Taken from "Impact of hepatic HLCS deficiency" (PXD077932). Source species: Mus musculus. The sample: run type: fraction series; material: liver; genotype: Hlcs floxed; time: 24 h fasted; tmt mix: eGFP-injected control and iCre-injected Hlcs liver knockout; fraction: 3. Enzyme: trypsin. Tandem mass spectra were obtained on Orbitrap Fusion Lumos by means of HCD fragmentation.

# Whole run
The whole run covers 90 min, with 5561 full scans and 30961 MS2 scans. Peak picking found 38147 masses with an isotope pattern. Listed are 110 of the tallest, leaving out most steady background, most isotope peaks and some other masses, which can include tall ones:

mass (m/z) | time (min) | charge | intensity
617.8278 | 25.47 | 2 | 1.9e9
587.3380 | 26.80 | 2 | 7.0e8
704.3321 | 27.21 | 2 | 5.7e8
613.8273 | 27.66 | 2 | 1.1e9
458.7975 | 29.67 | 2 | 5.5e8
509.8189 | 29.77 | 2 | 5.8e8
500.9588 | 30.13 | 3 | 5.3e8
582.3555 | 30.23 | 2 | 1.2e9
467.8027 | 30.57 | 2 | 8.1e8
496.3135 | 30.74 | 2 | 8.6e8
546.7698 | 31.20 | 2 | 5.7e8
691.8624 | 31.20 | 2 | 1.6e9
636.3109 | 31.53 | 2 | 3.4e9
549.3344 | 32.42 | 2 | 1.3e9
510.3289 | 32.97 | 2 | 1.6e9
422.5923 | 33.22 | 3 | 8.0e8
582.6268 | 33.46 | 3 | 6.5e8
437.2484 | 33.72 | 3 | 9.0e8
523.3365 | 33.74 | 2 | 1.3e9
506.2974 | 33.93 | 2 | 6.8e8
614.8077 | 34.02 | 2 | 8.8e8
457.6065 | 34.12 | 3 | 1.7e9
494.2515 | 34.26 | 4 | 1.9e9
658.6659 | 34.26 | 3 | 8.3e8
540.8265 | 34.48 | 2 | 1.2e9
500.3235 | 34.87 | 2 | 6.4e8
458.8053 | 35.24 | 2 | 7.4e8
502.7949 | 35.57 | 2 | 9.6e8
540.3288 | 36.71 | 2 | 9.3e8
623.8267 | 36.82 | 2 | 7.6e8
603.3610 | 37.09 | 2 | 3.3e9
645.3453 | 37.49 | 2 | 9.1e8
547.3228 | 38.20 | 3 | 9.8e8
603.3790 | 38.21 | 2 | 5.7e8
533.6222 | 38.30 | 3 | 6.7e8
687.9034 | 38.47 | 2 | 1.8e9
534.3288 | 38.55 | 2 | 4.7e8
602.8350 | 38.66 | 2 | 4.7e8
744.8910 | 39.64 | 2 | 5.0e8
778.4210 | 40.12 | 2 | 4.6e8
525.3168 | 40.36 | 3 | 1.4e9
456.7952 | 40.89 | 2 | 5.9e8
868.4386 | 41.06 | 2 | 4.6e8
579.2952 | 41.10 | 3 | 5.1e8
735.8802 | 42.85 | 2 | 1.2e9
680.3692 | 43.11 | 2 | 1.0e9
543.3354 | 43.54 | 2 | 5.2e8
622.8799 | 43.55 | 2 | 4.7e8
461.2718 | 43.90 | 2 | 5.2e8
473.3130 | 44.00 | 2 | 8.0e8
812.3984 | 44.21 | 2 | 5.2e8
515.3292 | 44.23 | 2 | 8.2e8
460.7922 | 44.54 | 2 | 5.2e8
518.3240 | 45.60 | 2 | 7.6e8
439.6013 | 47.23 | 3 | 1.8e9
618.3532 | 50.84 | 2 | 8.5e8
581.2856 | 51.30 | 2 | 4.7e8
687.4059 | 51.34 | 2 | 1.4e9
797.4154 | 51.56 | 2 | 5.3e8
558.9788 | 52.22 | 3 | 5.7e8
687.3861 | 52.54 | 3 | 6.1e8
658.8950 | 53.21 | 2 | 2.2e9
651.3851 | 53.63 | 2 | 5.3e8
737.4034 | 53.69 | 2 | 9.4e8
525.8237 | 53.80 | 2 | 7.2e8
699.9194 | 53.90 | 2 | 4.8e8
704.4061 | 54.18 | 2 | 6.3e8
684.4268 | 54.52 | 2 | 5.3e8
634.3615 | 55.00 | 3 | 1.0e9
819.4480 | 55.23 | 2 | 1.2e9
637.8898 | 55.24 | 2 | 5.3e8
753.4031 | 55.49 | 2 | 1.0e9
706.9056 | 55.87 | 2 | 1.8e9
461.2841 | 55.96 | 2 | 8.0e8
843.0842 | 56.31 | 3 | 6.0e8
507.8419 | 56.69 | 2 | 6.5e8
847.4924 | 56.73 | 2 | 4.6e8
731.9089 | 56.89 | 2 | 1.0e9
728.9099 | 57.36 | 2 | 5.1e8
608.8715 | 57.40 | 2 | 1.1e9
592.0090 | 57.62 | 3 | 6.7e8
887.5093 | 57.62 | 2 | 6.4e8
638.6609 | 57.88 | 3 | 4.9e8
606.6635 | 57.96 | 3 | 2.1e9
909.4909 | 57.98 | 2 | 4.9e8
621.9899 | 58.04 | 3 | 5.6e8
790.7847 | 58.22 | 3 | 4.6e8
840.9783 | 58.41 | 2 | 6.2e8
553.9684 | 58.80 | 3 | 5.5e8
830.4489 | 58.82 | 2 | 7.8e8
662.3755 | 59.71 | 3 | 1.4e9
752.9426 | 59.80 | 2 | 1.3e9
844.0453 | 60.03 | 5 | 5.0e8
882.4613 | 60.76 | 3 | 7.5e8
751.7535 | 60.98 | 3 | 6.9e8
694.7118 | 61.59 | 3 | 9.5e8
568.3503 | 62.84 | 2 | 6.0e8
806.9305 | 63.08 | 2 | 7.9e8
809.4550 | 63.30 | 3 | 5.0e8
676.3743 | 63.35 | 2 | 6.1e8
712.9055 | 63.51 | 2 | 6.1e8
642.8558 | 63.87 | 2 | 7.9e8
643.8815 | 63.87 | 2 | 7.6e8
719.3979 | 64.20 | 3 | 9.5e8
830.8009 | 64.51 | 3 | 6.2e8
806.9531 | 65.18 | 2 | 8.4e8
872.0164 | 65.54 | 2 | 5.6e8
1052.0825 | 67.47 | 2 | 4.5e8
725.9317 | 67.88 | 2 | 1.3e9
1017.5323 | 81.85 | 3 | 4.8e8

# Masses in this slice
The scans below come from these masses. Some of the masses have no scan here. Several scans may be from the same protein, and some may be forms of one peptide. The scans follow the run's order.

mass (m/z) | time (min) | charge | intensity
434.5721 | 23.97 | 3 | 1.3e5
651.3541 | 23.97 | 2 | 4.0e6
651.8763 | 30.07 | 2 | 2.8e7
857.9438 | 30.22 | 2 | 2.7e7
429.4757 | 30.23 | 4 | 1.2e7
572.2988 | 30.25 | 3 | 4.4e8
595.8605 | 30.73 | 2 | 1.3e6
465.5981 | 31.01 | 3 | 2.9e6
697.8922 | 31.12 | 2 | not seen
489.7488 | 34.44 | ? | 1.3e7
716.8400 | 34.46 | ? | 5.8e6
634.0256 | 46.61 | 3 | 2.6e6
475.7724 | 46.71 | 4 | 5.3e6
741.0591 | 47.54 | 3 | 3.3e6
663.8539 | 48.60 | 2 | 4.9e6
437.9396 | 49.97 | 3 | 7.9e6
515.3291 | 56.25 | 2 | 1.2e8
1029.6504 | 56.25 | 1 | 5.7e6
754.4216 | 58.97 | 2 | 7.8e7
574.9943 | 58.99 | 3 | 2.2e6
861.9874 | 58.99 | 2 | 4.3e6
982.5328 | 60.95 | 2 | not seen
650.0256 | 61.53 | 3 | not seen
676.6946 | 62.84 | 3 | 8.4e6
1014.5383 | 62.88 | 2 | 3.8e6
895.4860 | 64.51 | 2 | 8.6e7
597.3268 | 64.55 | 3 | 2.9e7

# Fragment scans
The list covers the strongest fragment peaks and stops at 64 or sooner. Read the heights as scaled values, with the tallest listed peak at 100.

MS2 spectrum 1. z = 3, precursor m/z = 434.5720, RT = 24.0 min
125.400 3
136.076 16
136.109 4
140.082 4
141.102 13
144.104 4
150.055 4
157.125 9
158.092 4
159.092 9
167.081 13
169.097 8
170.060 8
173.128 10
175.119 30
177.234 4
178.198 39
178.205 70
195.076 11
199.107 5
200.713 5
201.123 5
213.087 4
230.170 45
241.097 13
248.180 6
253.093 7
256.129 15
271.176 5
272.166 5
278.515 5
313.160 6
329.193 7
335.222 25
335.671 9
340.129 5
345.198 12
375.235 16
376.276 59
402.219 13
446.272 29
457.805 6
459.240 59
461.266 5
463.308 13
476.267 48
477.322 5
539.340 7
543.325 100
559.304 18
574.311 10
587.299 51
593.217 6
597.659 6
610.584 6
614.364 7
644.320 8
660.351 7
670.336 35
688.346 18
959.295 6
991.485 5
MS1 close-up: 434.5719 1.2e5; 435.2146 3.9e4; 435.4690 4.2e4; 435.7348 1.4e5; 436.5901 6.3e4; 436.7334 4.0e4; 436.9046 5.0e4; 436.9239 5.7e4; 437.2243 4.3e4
Identified fragments: 175.119: y1 | 375.235: y3 | 446.272: y4 | 543.325: y5 | 272.166: y5++ | 614.364: y6 | 345.198: b1 | 402.219: b2 | 459.240: b3 | 587.299: b4 | 688.346: b5 | 158.092: y1-NH3 | 271.176: y2-NH3 | 670.336: b5-H2O | 559.304: a4 | 660.351: a5 | 256.129: internal-PAS | 230.170: cleaved tag
Suggested sequence: (+229.16)-DGGQTAPASIR
Probability correct: 0.99

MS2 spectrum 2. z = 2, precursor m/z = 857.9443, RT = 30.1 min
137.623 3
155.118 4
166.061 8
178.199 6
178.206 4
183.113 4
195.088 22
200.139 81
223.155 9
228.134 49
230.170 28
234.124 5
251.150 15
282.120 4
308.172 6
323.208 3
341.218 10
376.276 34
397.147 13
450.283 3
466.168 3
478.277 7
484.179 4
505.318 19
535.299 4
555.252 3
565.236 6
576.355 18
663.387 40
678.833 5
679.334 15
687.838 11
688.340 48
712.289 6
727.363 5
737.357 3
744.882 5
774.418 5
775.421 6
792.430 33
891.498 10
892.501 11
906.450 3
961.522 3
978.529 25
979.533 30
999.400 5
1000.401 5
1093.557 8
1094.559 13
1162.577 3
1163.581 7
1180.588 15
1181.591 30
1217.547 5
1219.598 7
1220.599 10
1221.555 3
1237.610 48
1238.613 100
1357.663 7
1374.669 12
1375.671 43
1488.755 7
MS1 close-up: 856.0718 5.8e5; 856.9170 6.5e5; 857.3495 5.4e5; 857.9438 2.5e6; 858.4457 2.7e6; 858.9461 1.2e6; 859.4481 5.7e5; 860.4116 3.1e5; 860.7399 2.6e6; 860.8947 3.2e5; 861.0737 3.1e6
Identified fragments: 376.276: y1 | 505.318: y2 | 576.355: y3 | 663.387: y4 | 792.430: y5 | 891.498: y6 | 978.529: y7 | 1093.557: y8 | 1180.588: y9 | 1237.610: y10 | 1374.669: y11 | 687.838: y11++ | 228.134: b2 | 341.218: b3 | 478.277: b4 | 535.299: b5 | 737.357: b7 | 774.418: y5-H2O | 1162.577: y9-H2O | 1219.598: y10-H2O | 678.833: y11-H2O++ | 323.208: b3-H2O | 200.139: a2 | 450.283: a4 | 195.088: internal-HG | 223.155: internal-IH-CO | 251.150: internal-IH | 282.120: internal-HGS | 308.172: internal-IHG | 397.147: internal-HGSD | 230.170: cleaved tag | 892.501: y6 M+1 | 979.533: y7 M+1 | 1220.599: y10-H2O M+1
Suggested sequence: NIIHGSDSVESAEK(+229.16)
Probability correct: 0.99

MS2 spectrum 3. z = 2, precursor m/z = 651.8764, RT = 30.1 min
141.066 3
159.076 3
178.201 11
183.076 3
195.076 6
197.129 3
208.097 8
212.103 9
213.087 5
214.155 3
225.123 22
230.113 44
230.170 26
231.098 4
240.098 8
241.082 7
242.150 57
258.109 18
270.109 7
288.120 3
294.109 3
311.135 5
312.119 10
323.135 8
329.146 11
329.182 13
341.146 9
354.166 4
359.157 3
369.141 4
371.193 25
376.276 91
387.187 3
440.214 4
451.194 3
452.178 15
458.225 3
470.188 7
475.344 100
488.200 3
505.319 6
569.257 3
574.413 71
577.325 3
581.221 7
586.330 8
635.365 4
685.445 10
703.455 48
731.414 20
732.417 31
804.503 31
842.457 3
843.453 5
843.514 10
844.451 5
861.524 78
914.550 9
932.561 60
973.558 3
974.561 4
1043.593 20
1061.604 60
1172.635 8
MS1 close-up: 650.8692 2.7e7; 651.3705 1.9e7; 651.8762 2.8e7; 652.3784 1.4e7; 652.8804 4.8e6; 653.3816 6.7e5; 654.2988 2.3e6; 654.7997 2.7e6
Identified fragments: 376.276: y1 | 475.344: y2 | 574.413: y3 | 703.455: y4 | 804.503: y5 | 861.524: y6 | 932.561: y7 | 1061.604: y8 | 242.150: b2 | 371.193: b3 | 685.445: y4-H2O | 843.514: y6-H2O | 914.550: y7-H2O | 1043.593: y8-H2O | 1172.635: y9-NH3 | 586.330: y9-H2O++ | 225.123: b2-NH3 | 354.166: b3-NH3 | 214.155: a2 | 141.066: internal-GT-H2O | 159.076: internal-GT | 212.103: internal-AGT-H2O | 213.087: internal-TE-H2O | 230.113: internal-AGT | 231.098: internal-TE | 240.098: internal-QE-H2O | 258.109: internal-QE | 270.109: internal-GTE-H2O | 288.120: internal-GTE | 311.135: internal-QEA-H2O | 329.146: internal-QEA | 359.157: internal-EAGT | 387.187: internal-GTEV | 230.170: cleaved tag
Suggested sequence: IQEAGTEVVK(+229.16)
Probability correct: 0.99

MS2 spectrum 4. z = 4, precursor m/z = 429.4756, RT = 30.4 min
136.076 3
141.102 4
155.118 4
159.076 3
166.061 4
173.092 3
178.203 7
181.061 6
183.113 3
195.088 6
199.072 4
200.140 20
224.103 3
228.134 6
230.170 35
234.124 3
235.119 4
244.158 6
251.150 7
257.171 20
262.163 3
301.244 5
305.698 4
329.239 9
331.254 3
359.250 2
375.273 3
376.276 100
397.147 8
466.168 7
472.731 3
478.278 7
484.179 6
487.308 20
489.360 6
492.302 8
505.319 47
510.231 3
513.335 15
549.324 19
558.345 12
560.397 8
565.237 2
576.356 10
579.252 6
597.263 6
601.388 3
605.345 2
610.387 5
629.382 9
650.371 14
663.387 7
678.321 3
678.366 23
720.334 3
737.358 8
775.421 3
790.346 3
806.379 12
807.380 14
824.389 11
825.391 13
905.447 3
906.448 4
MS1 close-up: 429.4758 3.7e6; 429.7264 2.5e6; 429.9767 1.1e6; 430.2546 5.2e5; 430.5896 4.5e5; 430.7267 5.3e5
The same neutral mass as scan 2, at another charge and at about the same time. The peaks in common include scan 2's b2, b4, b7, y1, y2, y3 and y4.
Identified fragments: 376.276: y1 | 505.319: y2 | 576.356: y3 | 663.387: y4 | 228.134: b2 | 478.278: b4 | 737.358: b7 | 824.389: b8 | 359.250: y1-NH3 | 487.308: y2-H2O | 244.158: y2-H2O++ | 558.345: y3-H2O | 720.334: b7-NH3 | 806.379: b8-H2O | 905.447: b9-H2O | 200.140: a2 | 159.076: internal-SA | 195.088: internal-HG | 251.150: internal-IH | 397.147: internal-HGSD | 230.170: cleaved tag
Suggested sequence: NIIHGSDSVESAEK(+229.16)
Probability correct: 0.99

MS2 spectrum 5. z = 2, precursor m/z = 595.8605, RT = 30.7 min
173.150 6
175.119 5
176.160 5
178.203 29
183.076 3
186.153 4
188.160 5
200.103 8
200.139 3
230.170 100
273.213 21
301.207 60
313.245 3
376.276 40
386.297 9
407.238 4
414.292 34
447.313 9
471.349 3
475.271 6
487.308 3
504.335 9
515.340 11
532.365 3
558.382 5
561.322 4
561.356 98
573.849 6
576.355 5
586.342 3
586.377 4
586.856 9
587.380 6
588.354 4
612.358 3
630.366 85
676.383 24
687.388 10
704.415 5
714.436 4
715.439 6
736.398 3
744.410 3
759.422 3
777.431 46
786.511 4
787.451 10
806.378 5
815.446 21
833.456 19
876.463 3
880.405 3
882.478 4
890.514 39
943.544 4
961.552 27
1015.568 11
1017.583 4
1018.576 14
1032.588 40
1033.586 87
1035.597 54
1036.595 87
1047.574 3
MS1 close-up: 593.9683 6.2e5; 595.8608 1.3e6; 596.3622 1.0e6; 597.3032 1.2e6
Identified fragments: 376.276: y1 | 504.335: y2 | 561.356: y3 | 676.383: y4 | 777.431: y5 | 890.514: y6 | 301.207: b1 | 414.292: b2 | 515.340: b3 | 630.366: b4 | 687.388: b5 | 815.446: b6 | 487.308: y2-NH3 | 759.422: y5-H2O | 612.358: b4-H2O | 273.213: a1 | 386.297: a2 | 787.451: a6 | 586.856: parent-H2O++ | 230.170: cleaved tag
Suggested sequence: (+229.16)-ALTDGQK(+229.16)
Probability correct: 0.99

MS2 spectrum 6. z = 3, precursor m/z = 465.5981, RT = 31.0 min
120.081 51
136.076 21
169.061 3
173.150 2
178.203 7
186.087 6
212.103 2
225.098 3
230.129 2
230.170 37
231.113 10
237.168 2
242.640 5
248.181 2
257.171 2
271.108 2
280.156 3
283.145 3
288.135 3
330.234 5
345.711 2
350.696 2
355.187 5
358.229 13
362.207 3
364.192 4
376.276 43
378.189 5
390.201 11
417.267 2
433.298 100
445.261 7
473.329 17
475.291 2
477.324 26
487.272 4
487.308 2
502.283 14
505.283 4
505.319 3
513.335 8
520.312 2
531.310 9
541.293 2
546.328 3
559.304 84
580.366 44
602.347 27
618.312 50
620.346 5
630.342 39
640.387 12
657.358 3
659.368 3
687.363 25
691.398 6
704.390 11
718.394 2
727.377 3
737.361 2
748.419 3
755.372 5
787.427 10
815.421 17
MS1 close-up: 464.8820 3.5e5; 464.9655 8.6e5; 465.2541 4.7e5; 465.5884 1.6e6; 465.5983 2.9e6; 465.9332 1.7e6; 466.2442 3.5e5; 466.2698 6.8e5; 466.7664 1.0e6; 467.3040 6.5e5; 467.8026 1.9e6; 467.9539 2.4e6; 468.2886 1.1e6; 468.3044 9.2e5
Identified fragments: 376.276: y1 | 433.298: y2 | 580.366: y3 | 358.229: b1 | 445.261: b2 | 502.283: b3 | 559.304: b4 | 630.342: b5 | 687.363: b6 | 815.421: b7 | 691.398: y4-NH3 | 748.419: y5-NH3 | 541.293: b4-H2O | 330.234: a1 | 417.267: a2 | 531.310: a4 | 602.347: a5 | 659.368: a6 | 787.427: a7 | 186.087: internal-GQ | 120.081: Imm-F | 230.170: cleaved tag
Suggested sequence: (+229.16)-QSGGAGQFGK(+229.16)
Probability correct: 0.99

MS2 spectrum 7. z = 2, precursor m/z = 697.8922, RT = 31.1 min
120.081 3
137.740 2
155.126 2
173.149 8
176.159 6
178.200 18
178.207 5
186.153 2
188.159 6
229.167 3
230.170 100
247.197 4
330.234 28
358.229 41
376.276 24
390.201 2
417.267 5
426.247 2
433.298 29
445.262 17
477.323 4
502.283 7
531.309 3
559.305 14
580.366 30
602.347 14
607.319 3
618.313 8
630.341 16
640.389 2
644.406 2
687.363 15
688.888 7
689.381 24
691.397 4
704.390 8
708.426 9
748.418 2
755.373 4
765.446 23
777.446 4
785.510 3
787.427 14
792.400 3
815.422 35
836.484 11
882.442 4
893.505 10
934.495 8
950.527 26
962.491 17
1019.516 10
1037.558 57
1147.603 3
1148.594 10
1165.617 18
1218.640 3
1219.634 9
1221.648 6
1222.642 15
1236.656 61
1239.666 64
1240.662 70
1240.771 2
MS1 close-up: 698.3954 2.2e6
Same neutral mass as scan 6, at another charge and at about the same time. Shared peaks include scan 6's b3, b4, b5, b6, b7, y1, y2 and y3.
Identified fragments: 376.276: y1 | 433.298: y2 | 580.366: y3 | 708.426: y4 | 765.446: y5 | 836.484: y6 | 893.505: y7 | 950.527: y8 | 1037.558: y9 | 358.229: b1 | 445.262: b2 | 502.283: b3 | 559.305: b4 | 630.341: b5 | 687.363: b6 | 815.422: b7 | 962.491: b8 | 1019.516: b9 | 691.397: y4-NH3 | 748.418: y5-NH3 | 330.234: a1 | 417.267: a2 | 531.309: a4 | 602.347: a5 | 787.427: a7 | 934.495: a8 | 688.888: parent-H2O++ | 689.381: parent-NH3++ | 120.081: Imm-F | 230.170: cleaved tag
Suggested sequence: (+229.16)-QSGGAGQFGK(+229.16)
Probability correct: 0.99

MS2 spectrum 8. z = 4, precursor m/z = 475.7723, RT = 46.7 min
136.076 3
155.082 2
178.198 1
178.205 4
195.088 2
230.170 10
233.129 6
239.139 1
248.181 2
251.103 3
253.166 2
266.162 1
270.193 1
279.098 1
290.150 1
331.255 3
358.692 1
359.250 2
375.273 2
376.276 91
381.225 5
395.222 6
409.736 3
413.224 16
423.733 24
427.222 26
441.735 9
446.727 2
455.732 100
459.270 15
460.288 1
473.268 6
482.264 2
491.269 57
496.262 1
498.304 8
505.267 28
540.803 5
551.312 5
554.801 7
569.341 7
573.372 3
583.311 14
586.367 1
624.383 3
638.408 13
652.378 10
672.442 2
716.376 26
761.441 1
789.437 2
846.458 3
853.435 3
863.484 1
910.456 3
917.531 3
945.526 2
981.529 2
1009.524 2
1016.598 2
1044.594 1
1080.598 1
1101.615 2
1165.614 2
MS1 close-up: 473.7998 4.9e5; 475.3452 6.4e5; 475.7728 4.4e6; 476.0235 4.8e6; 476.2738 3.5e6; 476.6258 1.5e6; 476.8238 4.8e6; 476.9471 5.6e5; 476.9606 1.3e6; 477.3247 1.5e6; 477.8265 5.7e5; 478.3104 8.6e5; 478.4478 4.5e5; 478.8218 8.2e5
Identified fragments: 376.276: y1 | 638.408: y3 | 270.193: b2 | 498.304: b4 | 569.341: b5 | 716.376: b6 | 358.692: b6++ | 853.435: b7 | 427.222: b7++ | 910.456: b8 | 455.732: b8++ | 1009.524: b9 | 505.267: b9++ | 554.801: b10++ | 1165.614: b11 | 583.311: b11++ | 359.250: y1-NH3 | 253.166: b2-NH3 | 652.378: b6-CH4SO | 789.437: b7-CH4SO | 846.458: b8-CH4SO | 446.727: b8-H2O++ | 945.526: b9-CH4SO | 496.262: b9-H2O++ | 1044.594: b10-CH4SO | 1101.615: b11-CH4SO | 981.529: a9 | 155.082: internal-GP | 195.088: internal-HG | 136.076: Imm-Y | 230.170: cleaved tag
Suggested sequence: IRIDAM(+15.99)HGVVGPYVK(+229.16)
Probability correct: 0.99

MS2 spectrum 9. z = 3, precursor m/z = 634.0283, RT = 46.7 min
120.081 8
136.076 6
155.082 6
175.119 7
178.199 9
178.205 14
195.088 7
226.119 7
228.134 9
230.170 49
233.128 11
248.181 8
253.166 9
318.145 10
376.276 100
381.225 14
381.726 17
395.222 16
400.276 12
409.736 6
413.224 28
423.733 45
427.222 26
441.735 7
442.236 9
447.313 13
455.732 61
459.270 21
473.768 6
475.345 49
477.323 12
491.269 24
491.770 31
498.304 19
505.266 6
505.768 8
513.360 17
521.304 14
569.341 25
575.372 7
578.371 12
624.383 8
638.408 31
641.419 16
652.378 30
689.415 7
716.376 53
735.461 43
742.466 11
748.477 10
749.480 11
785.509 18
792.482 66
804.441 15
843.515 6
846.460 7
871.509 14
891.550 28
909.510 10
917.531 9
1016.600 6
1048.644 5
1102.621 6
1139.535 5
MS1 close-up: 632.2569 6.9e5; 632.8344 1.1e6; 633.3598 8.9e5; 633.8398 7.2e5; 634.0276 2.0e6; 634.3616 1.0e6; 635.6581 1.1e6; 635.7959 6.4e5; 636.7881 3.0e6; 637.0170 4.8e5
Same neutral mass as scan 8, at another charge and at about the same time. Recurring here: that scan's b4, b5, b6, b7++, b8++, b9++, y1 and y3.
Identified fragments: 376.276: y1 | 475.345: y2 | 638.408: y3 | 735.461: y4 | 792.482: y5 | 891.550: y6 | 498.304: b4 | 569.341: b5 | 716.376: b6 | 427.222: b7++ | 455.732: b8++ | 505.266: b9++ | 253.166: b2-NH3 | 652.378: b6-CH4SO | 846.460: b8-CH4SO | 155.082: internal-GP | 195.088: internal-HG | 318.145: internal-GPY | 136.076: Imm-Y | 230.170: cleaved tag | 505.768: b9++ M+1
Suggested sequence: IRIDAM(+15.99)HGVVGPYVK(+229.16)
Probability correct: 0.99

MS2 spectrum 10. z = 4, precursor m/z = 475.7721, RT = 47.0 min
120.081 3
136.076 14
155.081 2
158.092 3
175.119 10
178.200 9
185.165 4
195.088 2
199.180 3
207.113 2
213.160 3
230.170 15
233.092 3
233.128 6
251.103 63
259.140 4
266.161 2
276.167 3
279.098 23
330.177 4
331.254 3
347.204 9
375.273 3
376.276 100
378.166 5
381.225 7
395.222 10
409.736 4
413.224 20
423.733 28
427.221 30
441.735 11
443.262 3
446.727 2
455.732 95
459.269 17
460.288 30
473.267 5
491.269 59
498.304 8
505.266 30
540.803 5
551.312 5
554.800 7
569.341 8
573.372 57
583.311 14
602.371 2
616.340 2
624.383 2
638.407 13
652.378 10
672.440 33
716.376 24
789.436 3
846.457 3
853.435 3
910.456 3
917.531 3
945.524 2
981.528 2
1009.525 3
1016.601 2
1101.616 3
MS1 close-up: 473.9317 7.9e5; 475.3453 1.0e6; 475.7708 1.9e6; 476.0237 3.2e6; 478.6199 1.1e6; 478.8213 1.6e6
Same precursor as scan 8 and at about the same time. The peaks in common include scan 8's b8, b8++, b9, b9++, b10++, b11++, y1 and y3.
Identified fragments: 376.276: y1 | 638.407: y3 | 498.304: b4 | 569.341: b5 | 716.376: b6 | 853.435: b7 | 427.221: b7++ | 910.456: b8 | 455.732: b8++ | 1009.525: b9 | 505.266: b9++ | 554.800: b10++ | 583.311: b11++ | 276.167: b5-H2O++ | 652.378: b6-CH4SO | 789.436: b7-CH4SO | 846.457: b8-CH4SO | 446.727: b8-H2O++ | 945.524: b9-CH4SO | 1101.616: b11-CH4SO | 981.528: a9 | 155.081: internal-GP | 195.088: internal-HG | 136.076: Imm-Y | 230.170: cleaved tag
Suggested sequence: IRIDAM(+15.99)HGVVGPYVK(+229.16)
Probability correct: 0.99

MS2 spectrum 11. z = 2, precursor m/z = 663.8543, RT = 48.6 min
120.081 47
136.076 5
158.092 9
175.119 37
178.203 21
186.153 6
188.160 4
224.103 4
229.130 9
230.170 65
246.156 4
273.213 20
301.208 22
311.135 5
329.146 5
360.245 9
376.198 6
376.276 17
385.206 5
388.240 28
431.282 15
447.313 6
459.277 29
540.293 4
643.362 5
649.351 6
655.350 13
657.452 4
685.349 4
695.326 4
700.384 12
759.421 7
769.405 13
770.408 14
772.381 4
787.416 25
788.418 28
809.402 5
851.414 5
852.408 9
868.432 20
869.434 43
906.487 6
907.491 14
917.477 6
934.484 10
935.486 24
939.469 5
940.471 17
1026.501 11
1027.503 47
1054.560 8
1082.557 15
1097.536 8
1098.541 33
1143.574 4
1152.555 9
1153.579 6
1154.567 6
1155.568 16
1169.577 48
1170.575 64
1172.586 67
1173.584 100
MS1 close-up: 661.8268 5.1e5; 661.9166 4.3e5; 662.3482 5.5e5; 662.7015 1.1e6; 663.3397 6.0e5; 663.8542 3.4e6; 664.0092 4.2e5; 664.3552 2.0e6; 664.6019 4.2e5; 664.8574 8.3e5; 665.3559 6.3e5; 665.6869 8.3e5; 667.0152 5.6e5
Identified fragments: 175.119: y1 | 246.156: y2 | 540.293: y4 | 868.432: y8 | 939.469: y9 | 1026.501: y10 | 301.208: b1 | 388.240: b2 | 459.277: b3 | 643.362: b5 | 700.384: b6 | 787.416: b7 | 934.484: b8 | 158.092: y1-NH3 | 229.130: y2-NH3 | 376.198: y3-NH3 | 851.414: y8-NH3 | 769.405: b7-H2O | 273.213: a1 | 360.245: a2 | 431.282: a3 | 759.421: a7 | 906.487: a8 | 329.146: internal-PSGS | 120.081: Imm-F | 230.170: cleaved tag
Suggested sequence: (+229.16)-ASAPSGSFFAR
Probability correct: 0.99

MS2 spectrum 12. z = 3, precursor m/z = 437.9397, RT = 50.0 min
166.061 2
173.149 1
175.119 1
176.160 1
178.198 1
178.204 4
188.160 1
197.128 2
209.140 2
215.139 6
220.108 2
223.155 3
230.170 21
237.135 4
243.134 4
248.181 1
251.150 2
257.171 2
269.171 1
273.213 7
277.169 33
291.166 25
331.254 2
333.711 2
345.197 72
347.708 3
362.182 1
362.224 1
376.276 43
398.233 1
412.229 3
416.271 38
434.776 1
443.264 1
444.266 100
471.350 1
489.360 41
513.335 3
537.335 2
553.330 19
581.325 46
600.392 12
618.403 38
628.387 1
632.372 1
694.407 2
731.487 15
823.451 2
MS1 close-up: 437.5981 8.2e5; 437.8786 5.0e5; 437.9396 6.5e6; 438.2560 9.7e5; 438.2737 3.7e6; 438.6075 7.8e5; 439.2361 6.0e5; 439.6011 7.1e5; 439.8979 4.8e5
Identified fragments: 376.276: y1 | 489.360: y2 | 618.403: y3 | 731.487: y4 | 434.776: y5++ | 345.197: b1 | 444.266: b2 | 581.325: b3 | 291.166: b3++ | 694.407: b4 | 347.708: b4++ | 823.451: b5 | 412.229: b5++ | 471.350: y2-H2O | 600.392: y3-H2O | 416.271: a2 | 553.330: a3 | 209.140: internal-VH-CO | 215.139: internal-LE-CO | 223.155: internal-HL-CO | 237.135: internal-VH | 243.134: internal-LE | 251.150: internal-HL | 230.170: cleaved tag
Suggested sequence: (+229.16)-DVHLELK(+229.16)
Probability correct: 0.99

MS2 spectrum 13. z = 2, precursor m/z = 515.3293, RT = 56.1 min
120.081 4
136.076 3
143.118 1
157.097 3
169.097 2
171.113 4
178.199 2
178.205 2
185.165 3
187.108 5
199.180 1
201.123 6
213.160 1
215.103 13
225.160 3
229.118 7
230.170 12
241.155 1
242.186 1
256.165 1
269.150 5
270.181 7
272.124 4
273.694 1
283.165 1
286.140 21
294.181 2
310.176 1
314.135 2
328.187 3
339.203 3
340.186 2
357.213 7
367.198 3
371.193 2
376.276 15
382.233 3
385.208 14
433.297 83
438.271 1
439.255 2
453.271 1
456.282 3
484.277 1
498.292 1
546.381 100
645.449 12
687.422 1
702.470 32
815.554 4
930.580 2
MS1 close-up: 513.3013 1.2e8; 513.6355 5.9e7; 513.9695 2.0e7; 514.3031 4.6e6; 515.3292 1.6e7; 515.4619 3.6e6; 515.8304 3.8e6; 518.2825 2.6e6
Identified fragments: 376.276: y1 | 433.297: y2 | 546.381: y3 | 645.449: y4 | 702.470: y5 | 815.554: y6 | 930.580: y7 | 215.103: b2 | 328.187: b3 | 385.208: b4 | 484.277: b5 | 310.176: b3-H2O | 367.198: b4-H2O | 187.108: a2 | 357.213: a4 | 456.282: a5 | 143.118: internal-LG-CO | 157.097: internal-GV | 171.113: internal-LG | 185.165: internal-VL-CO | 201.123: internal-DL-CO | 213.160: internal-VL | 229.118: internal-DL | 270.181: internal-LGV | 286.140: internal-DLG | 230.170: cleaved tag
Suggested sequence: VDLGVLGK(+229.16)
Probability correct: 0.99

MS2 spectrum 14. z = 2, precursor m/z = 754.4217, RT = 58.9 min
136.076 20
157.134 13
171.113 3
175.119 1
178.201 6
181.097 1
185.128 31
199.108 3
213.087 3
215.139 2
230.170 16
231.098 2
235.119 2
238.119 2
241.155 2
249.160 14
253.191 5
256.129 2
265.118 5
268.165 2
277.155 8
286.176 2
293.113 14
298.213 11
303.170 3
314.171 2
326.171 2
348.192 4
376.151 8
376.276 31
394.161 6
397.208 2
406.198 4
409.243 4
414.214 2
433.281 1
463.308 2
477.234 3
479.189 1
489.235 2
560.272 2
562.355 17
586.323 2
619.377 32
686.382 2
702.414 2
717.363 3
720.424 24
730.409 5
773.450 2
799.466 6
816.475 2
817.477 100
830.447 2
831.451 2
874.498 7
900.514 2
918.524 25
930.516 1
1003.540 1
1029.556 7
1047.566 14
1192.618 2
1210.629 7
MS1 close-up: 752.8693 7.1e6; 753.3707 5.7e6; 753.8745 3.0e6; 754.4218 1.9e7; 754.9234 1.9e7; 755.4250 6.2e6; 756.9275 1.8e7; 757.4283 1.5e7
Identified fragments: 376.276: y1 | 562.355: y2 | 619.377: y3 | 720.424: y4 | 817.477: y5 | 409.243: y5++ | 918.524: y6 | 1047.566: y7 | 1210.629: y8 | 185.128: b2 | 298.213: b3 | 702.414: y4-H2O | 799.466: y5-H2O | 900.514: y6-H2O | 1029.556: y7-H2O | 1192.618: y8-H2O | 157.134: a2 | 171.113: internal-TP-CO | 181.097: internal-TP-H2O | 199.108: internal-TP | 213.087: internal-ET-H2O | 231.098: internal-ET | 238.119: internal-PTG-H2O | 249.160: internal-LY-CO | 256.129: internal-PTG | 265.118: internal-YE-CO | 277.155: internal-LY | 293.113: internal-YE | 348.192: internal-ALY | 376.151: internal-YET-H2O | 394.161: internal-YET | 406.198: internal-LYE | 477.234: internal-ALYE | 136.076: Imm-Y | 230.170: cleaved tag
Suggested sequence: IALYETPTGWK(+229.16)
Probability correct: 0.99

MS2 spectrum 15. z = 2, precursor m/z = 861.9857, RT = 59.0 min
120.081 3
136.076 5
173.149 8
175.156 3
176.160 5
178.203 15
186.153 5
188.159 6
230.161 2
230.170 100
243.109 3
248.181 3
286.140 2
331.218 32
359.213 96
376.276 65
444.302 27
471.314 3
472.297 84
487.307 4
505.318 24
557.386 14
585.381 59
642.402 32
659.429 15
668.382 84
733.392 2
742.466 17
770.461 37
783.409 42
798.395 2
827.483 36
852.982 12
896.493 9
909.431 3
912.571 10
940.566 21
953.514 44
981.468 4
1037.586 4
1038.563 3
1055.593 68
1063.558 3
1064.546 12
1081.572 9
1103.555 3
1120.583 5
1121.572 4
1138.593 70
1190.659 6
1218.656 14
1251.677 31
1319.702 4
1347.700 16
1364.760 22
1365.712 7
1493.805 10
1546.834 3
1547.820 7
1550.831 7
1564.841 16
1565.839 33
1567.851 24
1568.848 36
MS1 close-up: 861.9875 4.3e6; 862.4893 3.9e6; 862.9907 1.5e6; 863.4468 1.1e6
Identified fragments: 376.276: y1 | 505.318: y2 | 668.382: y3 | 783.409: y4 | 896.493: y5 | 953.514: y6 | 1081.572: y7 | 1138.593: y8 | 1251.677: y9 | 1364.760: y10 | 359.213: b1 | 472.297: b2 | 585.381: b3 | 642.402: b4 | 770.461: b5 | 827.483: b6 | 940.566: b7 | 1055.593: b8 | 1218.656: b9 | 1347.700: b10 | 487.307: y2-H2O | 1063.558: y7-H2O | 1064.546: y7-NH3 | 1120.583: y8-H2O | 1121.572: y8-NH3 | 1037.586: b8-H2O | 1038.563: b8-NH3 | 331.218: a1 | 444.302: a2 | 557.386: a3 | 742.466: a5 | 912.571: a7 | 1190.659: a9 | 1319.702: a10 | 852.982: parent-H2O++ | 243.109: internal-GQG | 286.140: internal-GID | 136.076: Imm-Y | 230.170: cleaved tag
Suggested sequence: (+229.16)-ELLGQGIDYEK(+229.16)
Probability correct: 0.99

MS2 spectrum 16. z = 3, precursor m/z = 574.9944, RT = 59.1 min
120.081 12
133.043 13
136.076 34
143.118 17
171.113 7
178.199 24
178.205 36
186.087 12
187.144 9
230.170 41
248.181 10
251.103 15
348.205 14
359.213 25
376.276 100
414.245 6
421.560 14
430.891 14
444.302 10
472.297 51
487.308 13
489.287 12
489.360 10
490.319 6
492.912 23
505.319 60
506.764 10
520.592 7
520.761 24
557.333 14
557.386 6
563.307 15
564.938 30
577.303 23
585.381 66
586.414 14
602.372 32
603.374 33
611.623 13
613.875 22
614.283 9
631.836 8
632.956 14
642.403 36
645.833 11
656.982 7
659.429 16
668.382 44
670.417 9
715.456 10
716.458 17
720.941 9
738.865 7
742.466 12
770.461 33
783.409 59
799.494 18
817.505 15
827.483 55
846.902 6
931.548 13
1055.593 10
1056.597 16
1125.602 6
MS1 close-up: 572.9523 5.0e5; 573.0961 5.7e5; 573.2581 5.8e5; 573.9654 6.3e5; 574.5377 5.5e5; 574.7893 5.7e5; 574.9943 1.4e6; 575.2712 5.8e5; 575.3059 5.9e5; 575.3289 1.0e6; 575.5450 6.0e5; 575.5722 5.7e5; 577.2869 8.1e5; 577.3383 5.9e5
Same neutral mass as scan 15, at another charge and at about the same time. The peaks in common include that scan's b4, b5, b6, b8, y1, y2, y3 and y4.
Identified fragments: 376.276: y1 | 505.319: y2 | 668.382: y3 | 783.409: y4 | 359.213: b1 | 472.297: b2 | 585.381: b3 | 642.403: b4 | 770.461: b5 | 827.483: b6 | 1055.593: b8 | 487.308: y2-H2O | 444.302: a2 | 557.386: a3 | 742.466: a5 | 143.118: internal-LG-CO | 171.113: internal-LG | 186.087: internal-GQ | 136.076: Imm-Y | 230.170: cleaved tag
Suggested sequence: (+229.16)-ELLGQGIDYEK(+229.16)
Probability correct: 0.99

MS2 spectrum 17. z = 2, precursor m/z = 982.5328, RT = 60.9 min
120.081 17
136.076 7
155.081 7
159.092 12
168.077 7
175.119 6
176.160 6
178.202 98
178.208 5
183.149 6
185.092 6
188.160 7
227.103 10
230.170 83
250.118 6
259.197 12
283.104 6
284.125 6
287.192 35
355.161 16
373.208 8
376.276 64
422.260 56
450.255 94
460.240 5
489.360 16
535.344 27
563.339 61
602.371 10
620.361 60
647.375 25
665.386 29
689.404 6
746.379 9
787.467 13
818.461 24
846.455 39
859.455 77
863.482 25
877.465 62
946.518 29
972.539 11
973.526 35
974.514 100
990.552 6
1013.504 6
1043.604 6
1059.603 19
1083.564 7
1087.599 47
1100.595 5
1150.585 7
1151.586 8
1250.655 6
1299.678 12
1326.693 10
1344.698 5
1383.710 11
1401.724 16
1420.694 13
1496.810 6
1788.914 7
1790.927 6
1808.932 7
Identified fragments: -
Suggested sequence: no confident match

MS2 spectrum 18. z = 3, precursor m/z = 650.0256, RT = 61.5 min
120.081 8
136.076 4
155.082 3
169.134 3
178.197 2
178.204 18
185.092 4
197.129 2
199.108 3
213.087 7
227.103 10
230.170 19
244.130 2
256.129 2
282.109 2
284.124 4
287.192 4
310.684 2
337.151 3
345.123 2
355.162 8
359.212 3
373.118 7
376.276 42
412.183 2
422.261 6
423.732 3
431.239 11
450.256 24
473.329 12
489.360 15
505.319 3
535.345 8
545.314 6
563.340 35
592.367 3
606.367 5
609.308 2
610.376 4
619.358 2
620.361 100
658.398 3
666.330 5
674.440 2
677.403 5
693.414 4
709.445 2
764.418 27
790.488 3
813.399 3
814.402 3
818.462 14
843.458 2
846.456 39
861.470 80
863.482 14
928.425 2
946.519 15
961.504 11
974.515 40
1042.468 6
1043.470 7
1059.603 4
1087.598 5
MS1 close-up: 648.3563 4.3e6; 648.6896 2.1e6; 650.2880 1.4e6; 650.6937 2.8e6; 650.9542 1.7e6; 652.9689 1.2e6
Identified fragments: 376.276: y1 | 489.360: y2 | 764.418: y4 | 861.470: y5 | 431.239: y5++ | 287.192: b1 | 450.256: b2 | 563.340: b3 | 620.361: b4 | 846.456: b6 | 974.515: b7 | 1087.598: b8 | 843.458: y5-H2O | 422.261: a2 | 535.345: a3 | 592.367: a4 | 818.462: a6 | 946.519: a7 | 1059.603: a8 | 155.082: internal-GP | 185.092: internal-PD-CO | 199.108: internal-PE-CO | 213.087: internal-PD | 227.103: internal-PE | 284.124: internal-GPE | 337.151: internal-PEQ-H2O | 355.162: internal-PEQ | 373.118: internal-PDC(+57.02) | 412.183: internal-GPEQ | 136.076: Imm-Y | 230.170: cleaved tag
Suggested sequence: (+229.16)-GYLGPEQLPDC(+57.02)LK(+229.16)
Probability correct: 0.99

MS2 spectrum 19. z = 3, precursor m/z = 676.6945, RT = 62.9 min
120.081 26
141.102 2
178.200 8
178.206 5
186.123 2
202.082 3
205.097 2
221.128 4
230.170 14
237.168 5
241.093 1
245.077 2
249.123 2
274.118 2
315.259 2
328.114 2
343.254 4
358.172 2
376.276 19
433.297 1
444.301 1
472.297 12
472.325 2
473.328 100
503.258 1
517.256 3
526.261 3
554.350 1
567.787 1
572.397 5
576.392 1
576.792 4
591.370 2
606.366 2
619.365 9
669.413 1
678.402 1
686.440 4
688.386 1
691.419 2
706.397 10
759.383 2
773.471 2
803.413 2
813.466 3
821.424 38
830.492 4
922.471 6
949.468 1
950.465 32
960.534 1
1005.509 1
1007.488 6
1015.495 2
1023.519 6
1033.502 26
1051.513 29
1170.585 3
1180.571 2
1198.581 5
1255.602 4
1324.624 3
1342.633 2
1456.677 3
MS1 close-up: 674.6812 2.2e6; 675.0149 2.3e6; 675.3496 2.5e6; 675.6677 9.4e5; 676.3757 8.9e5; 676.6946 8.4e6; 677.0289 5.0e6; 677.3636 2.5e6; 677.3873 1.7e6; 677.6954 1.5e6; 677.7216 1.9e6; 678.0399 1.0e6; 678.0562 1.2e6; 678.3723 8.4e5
Identified fragments: 376.276: y1 | 473.328: y2 | 237.168: y2++ | 572.397: y3 | 686.440: y4 | 773.471: y5 | 830.492: y6 | 343.254: b1 | 472.297: b2 | 619.365: b3 | 706.397: b4 | 821.424: b5 | 950.465: b6 | 1051.513: b7 | 1198.581: b8 | 1255.602: b9 | 1342.633: b10 | 1456.677: b11 | 669.413: y4-NH3 | 813.466: y6-NH3 | 960.534: y7-NH3 | 688.386: b4-H2O | 803.413: b5-H2O | 1033.502: b7-H2O | 1180.571: b8-H2O | 1324.624: b10-H2O | 315.259: a1 | 444.301: a2 | 591.370: a3 | 678.402: a4 | 922.471: a6 | 1023.519: a7 | 1170.585: a8 | 202.082: internal-SN | 205.097: internal-FG | 221.128: internal-TF-CO | 245.077: internal-DE | 249.123: internal-TF | 358.172: internal-GSNV | 120.081: Imm-F | 230.170: cleaved tag
Suggested sequence: (+229.16)-LEFSDETFGSNVPK(+229.16)
Probability correct: 0.99

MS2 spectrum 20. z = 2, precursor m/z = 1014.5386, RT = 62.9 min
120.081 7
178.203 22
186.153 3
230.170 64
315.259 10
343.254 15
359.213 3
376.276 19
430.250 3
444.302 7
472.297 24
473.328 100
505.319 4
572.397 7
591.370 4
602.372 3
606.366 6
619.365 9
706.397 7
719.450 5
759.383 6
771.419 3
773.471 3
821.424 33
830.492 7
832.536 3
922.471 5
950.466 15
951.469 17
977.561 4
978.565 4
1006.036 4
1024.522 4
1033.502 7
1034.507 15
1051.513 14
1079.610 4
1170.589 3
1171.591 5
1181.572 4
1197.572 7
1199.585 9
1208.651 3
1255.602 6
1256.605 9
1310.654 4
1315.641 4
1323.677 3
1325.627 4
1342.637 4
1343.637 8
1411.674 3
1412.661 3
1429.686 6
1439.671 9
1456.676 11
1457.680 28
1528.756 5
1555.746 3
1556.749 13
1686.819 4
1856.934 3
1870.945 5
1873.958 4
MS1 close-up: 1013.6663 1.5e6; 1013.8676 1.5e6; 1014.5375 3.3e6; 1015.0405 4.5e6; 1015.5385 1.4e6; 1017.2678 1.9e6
The same neutral mass as scan 19, in a different charge state and at about the same time. Shared peaks include that scan's b9, b10, b11, y1, y2, y3, y5 and y6.
Identified fragments: 376.276: y1 | 473.328: y2 | 572.397: y3 | 773.471: y5 | 830.492: y6 | 977.561: y7 | 343.254: b1 | 472.297: b2 | 619.365: b3 | 706.397: b4 | 821.424: b5 | 950.466: b6 | 1051.513: b7 | 1255.602: b9 | 1342.637: b10 | 1456.676: b11 | 1555.746: b12 | 1033.502: b7-H2O | 315.259: a1 | 444.302: a2 | 591.370: a3 | 922.471: a6 | 120.081: Imm-F | 230.170: cleaved tag | 951.469: b6 M+1 | 978.565: y7 M+1
Suggested sequence: (+229.16)-LEFSDETFGSNVPK(+229.16)
Probability correct: 0.99

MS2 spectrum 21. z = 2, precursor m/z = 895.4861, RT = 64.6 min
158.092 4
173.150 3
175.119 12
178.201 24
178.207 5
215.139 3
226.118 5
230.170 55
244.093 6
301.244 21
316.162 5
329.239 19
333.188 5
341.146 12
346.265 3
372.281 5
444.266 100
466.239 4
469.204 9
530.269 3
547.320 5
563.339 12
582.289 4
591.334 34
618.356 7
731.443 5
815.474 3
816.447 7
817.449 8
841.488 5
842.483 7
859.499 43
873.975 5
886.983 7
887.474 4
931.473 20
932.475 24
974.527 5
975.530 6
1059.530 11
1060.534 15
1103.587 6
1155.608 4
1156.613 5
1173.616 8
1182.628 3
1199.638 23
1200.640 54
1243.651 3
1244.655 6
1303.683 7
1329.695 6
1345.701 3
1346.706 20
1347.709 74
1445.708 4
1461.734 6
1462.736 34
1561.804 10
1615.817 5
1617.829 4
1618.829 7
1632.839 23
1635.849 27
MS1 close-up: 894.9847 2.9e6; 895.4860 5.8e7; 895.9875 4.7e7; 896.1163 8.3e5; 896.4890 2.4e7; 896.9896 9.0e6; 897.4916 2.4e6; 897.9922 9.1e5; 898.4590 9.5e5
Identified fragments: 175.119: y1 | 333.188: y3 | 547.320: y5 | 618.356: y6 | 731.443: y7 | 859.499: y8 | 974.527: y9 | 1199.638: y11 | 1346.706: y12 | 1461.734: y13 | 329.239: b1 | 444.266: b2 | 591.334: b3 | 816.447: b5 | 931.473: b6 | 1059.530: b7 | 1243.651: b9 | 158.092: y1-NH3 | 316.162: y3-NH3 | 841.488: y8-H2O | 301.244: a1 | 563.339: a3 | 215.139: internal-TL | 226.118: internal-PQ | 244.093: internal-QD | 341.146: internal-PQD | 469.204: internal-PQDQ | 582.289: internal-PQDQL | 230.170: cleaved tag | 975.530: y9 M+1
Suggested sequence: (+229.16)-VDFPQDQLATLTGR
Probability correct: 0.99

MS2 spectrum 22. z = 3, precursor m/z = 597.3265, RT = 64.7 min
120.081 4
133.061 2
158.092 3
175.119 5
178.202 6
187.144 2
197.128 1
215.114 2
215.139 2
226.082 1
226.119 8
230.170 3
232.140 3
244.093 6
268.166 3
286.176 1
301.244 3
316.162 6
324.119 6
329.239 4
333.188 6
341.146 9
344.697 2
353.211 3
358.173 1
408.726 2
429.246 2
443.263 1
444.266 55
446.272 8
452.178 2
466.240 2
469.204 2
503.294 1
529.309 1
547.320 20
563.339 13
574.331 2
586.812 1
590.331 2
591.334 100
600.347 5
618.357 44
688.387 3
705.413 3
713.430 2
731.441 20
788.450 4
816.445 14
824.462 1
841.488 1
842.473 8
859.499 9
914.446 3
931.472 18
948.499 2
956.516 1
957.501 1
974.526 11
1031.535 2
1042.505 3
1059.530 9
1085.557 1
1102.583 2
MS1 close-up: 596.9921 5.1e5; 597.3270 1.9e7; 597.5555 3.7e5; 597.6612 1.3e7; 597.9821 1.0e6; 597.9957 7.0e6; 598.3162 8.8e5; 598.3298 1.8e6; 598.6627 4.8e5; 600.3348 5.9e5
The same neutral mass as scan 21, in a different charge state and at about the same time. The peaks in common include scan 21's b7, y1, y3, y5, y6, y7, y8 and y9.
Identified fragments: 175.119: y1 | 232.140: y2 | 333.188: y3 | 446.272: y4 | 547.320: y5 | 618.357: y6 | 731.441: y7 | 859.499: y8 | 974.526: y9 | 1102.583: y10 | 329.239: b1 | 444.266: b2 | 591.334: b3 | 688.387: b4 | 816.445: b5 | 931.472: b6 | 1059.530: b7 | 158.092: y1-NH3 | 215.114: y2-NH3 | 316.162: y3-NH3 | 429.246: y4-NH3 | 529.309: y5-H2O | 600.347: y6-H2O | 713.430: y7-H2O | 841.488: y8-H2O | 842.473: y8-NH3 | 956.516: y9-H2O | 957.501: y9-NH3 | 1085.557: y10-NH3 | 914.446: b6-NH3 | 1042.505: b7-NH3 | 301.244: a1 | 563.339: a3 | 788.450: a5 | 1031.535: a7 | 187.144: internal-TL-CO | 197.128: internal-TL-H2O | 215.139: internal-TL | 226.119: internal-PQ | 244.093: internal-QD | 268.166: internal-LAT-H2O | 286.176: internal-LAT | 341.146: internal-PQD | 469.204: internal-PQDQ | 120.081: Imm-F | 230.170: cleaved tag
Suggested sequence: (+229.16)-VDFPQDQLATLTGR
Probability correct: 0.99

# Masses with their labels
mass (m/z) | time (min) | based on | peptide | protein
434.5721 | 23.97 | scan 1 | (+229.16)-DGGQTAPASIR | Gsn
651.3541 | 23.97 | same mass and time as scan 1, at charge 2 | (+229.16)-DGGQTAPASIR | Gsn
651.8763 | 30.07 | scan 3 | IQEAGTEVVK(+229.16) | Mdh2
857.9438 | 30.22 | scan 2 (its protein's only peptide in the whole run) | NIIHGSDSVESAEK(+229.16) | Nme2 (rests on one peptide)
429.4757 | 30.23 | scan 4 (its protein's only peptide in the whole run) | NIIHGSDSVESAEK(+229.16) | Nme2 (rests on one peptide)
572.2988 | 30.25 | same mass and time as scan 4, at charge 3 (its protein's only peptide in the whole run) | NIIHGSDSVESAEK(+229.16) | Nme2 (rests on one peptide)
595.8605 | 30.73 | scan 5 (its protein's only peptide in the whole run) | (+229.16)-ALTDGQK(+229.16) | Gbp7 (rests on one peptide)
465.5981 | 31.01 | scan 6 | (+229.16)-QSGGAGQFGK(+229.16) | Gfm1
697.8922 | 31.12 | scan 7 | (+229.16)-QSGGAGQFGK(+229.16) | Gfm1
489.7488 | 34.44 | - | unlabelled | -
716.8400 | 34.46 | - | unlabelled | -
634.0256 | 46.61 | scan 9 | IRIDAM(+15.99)HGVVGPYVK(+229.16) | Pgm1
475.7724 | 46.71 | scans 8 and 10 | IRIDAM(+15.99)HGVVGPYVK(+229.16) | Pgm1
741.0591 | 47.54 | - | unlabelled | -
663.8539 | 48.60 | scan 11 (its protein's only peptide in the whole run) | (+229.16)-ASAPSGSFFAR | Gas2 (rests on one peptide)
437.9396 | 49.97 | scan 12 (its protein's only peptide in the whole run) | (+229.16)-DVHLELK(+229.16) | Pank1 (or a close relative) (rests on one peptide)
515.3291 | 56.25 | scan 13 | VDLGVLGK(+229.16) | Pgm1
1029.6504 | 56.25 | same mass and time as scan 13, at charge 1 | VDLGVLGK(+229.16) | Pgm1
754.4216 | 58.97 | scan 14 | IALYETPTGWK(+229.16) | Pgm1
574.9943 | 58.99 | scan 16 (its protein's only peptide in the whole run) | (+229.16)-ELLGQGIDYEK(+229.16) | Commd4 (rests on one peptide)
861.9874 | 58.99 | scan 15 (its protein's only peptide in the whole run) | (+229.16)-ELLGQGIDYEK(+229.16) | Commd4 (rests on one peptide)
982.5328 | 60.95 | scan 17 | unlabelled | -
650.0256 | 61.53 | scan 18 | (+229.16)-GYLGPEQLPDC(+57.02)LK(+229.16) | Mdh2
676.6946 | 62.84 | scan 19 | (+229.16)-LEFSDETFGSNVPK(+229.16) | Gfm1
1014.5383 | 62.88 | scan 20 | (+229.16)-LEFSDETFGSNVPK(+229.16) | Gfm1
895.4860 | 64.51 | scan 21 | (+229.16)-VDFPQDQLATLTGR | Mdh2
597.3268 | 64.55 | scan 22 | (+229.16)-VDFPQDQLATLTGR | Mdh2

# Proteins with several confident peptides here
- Scans 3, 18, 21 and 22: 3 peptides of Malate dehydrogenase, mitochondrial (Mdh2, P08249). These scans cover residues 79-91 and 216-239 of its 338 residues.
- Scans 6, 7, 19 and 20: 2 peptides of Elongation factor G, mitochondrial (Gfm1, Q8K0D5). These scans cover residues 542-551 and 567-580 of its 751 residues.
- Scans 8, 9, 10, 13 and 14: 3 peptides of Phosphoglucomutase-1 (Pgm1, Q9D0F9). These scans cover residues 165-172, 220-234 and 350-360 of its 562 residues.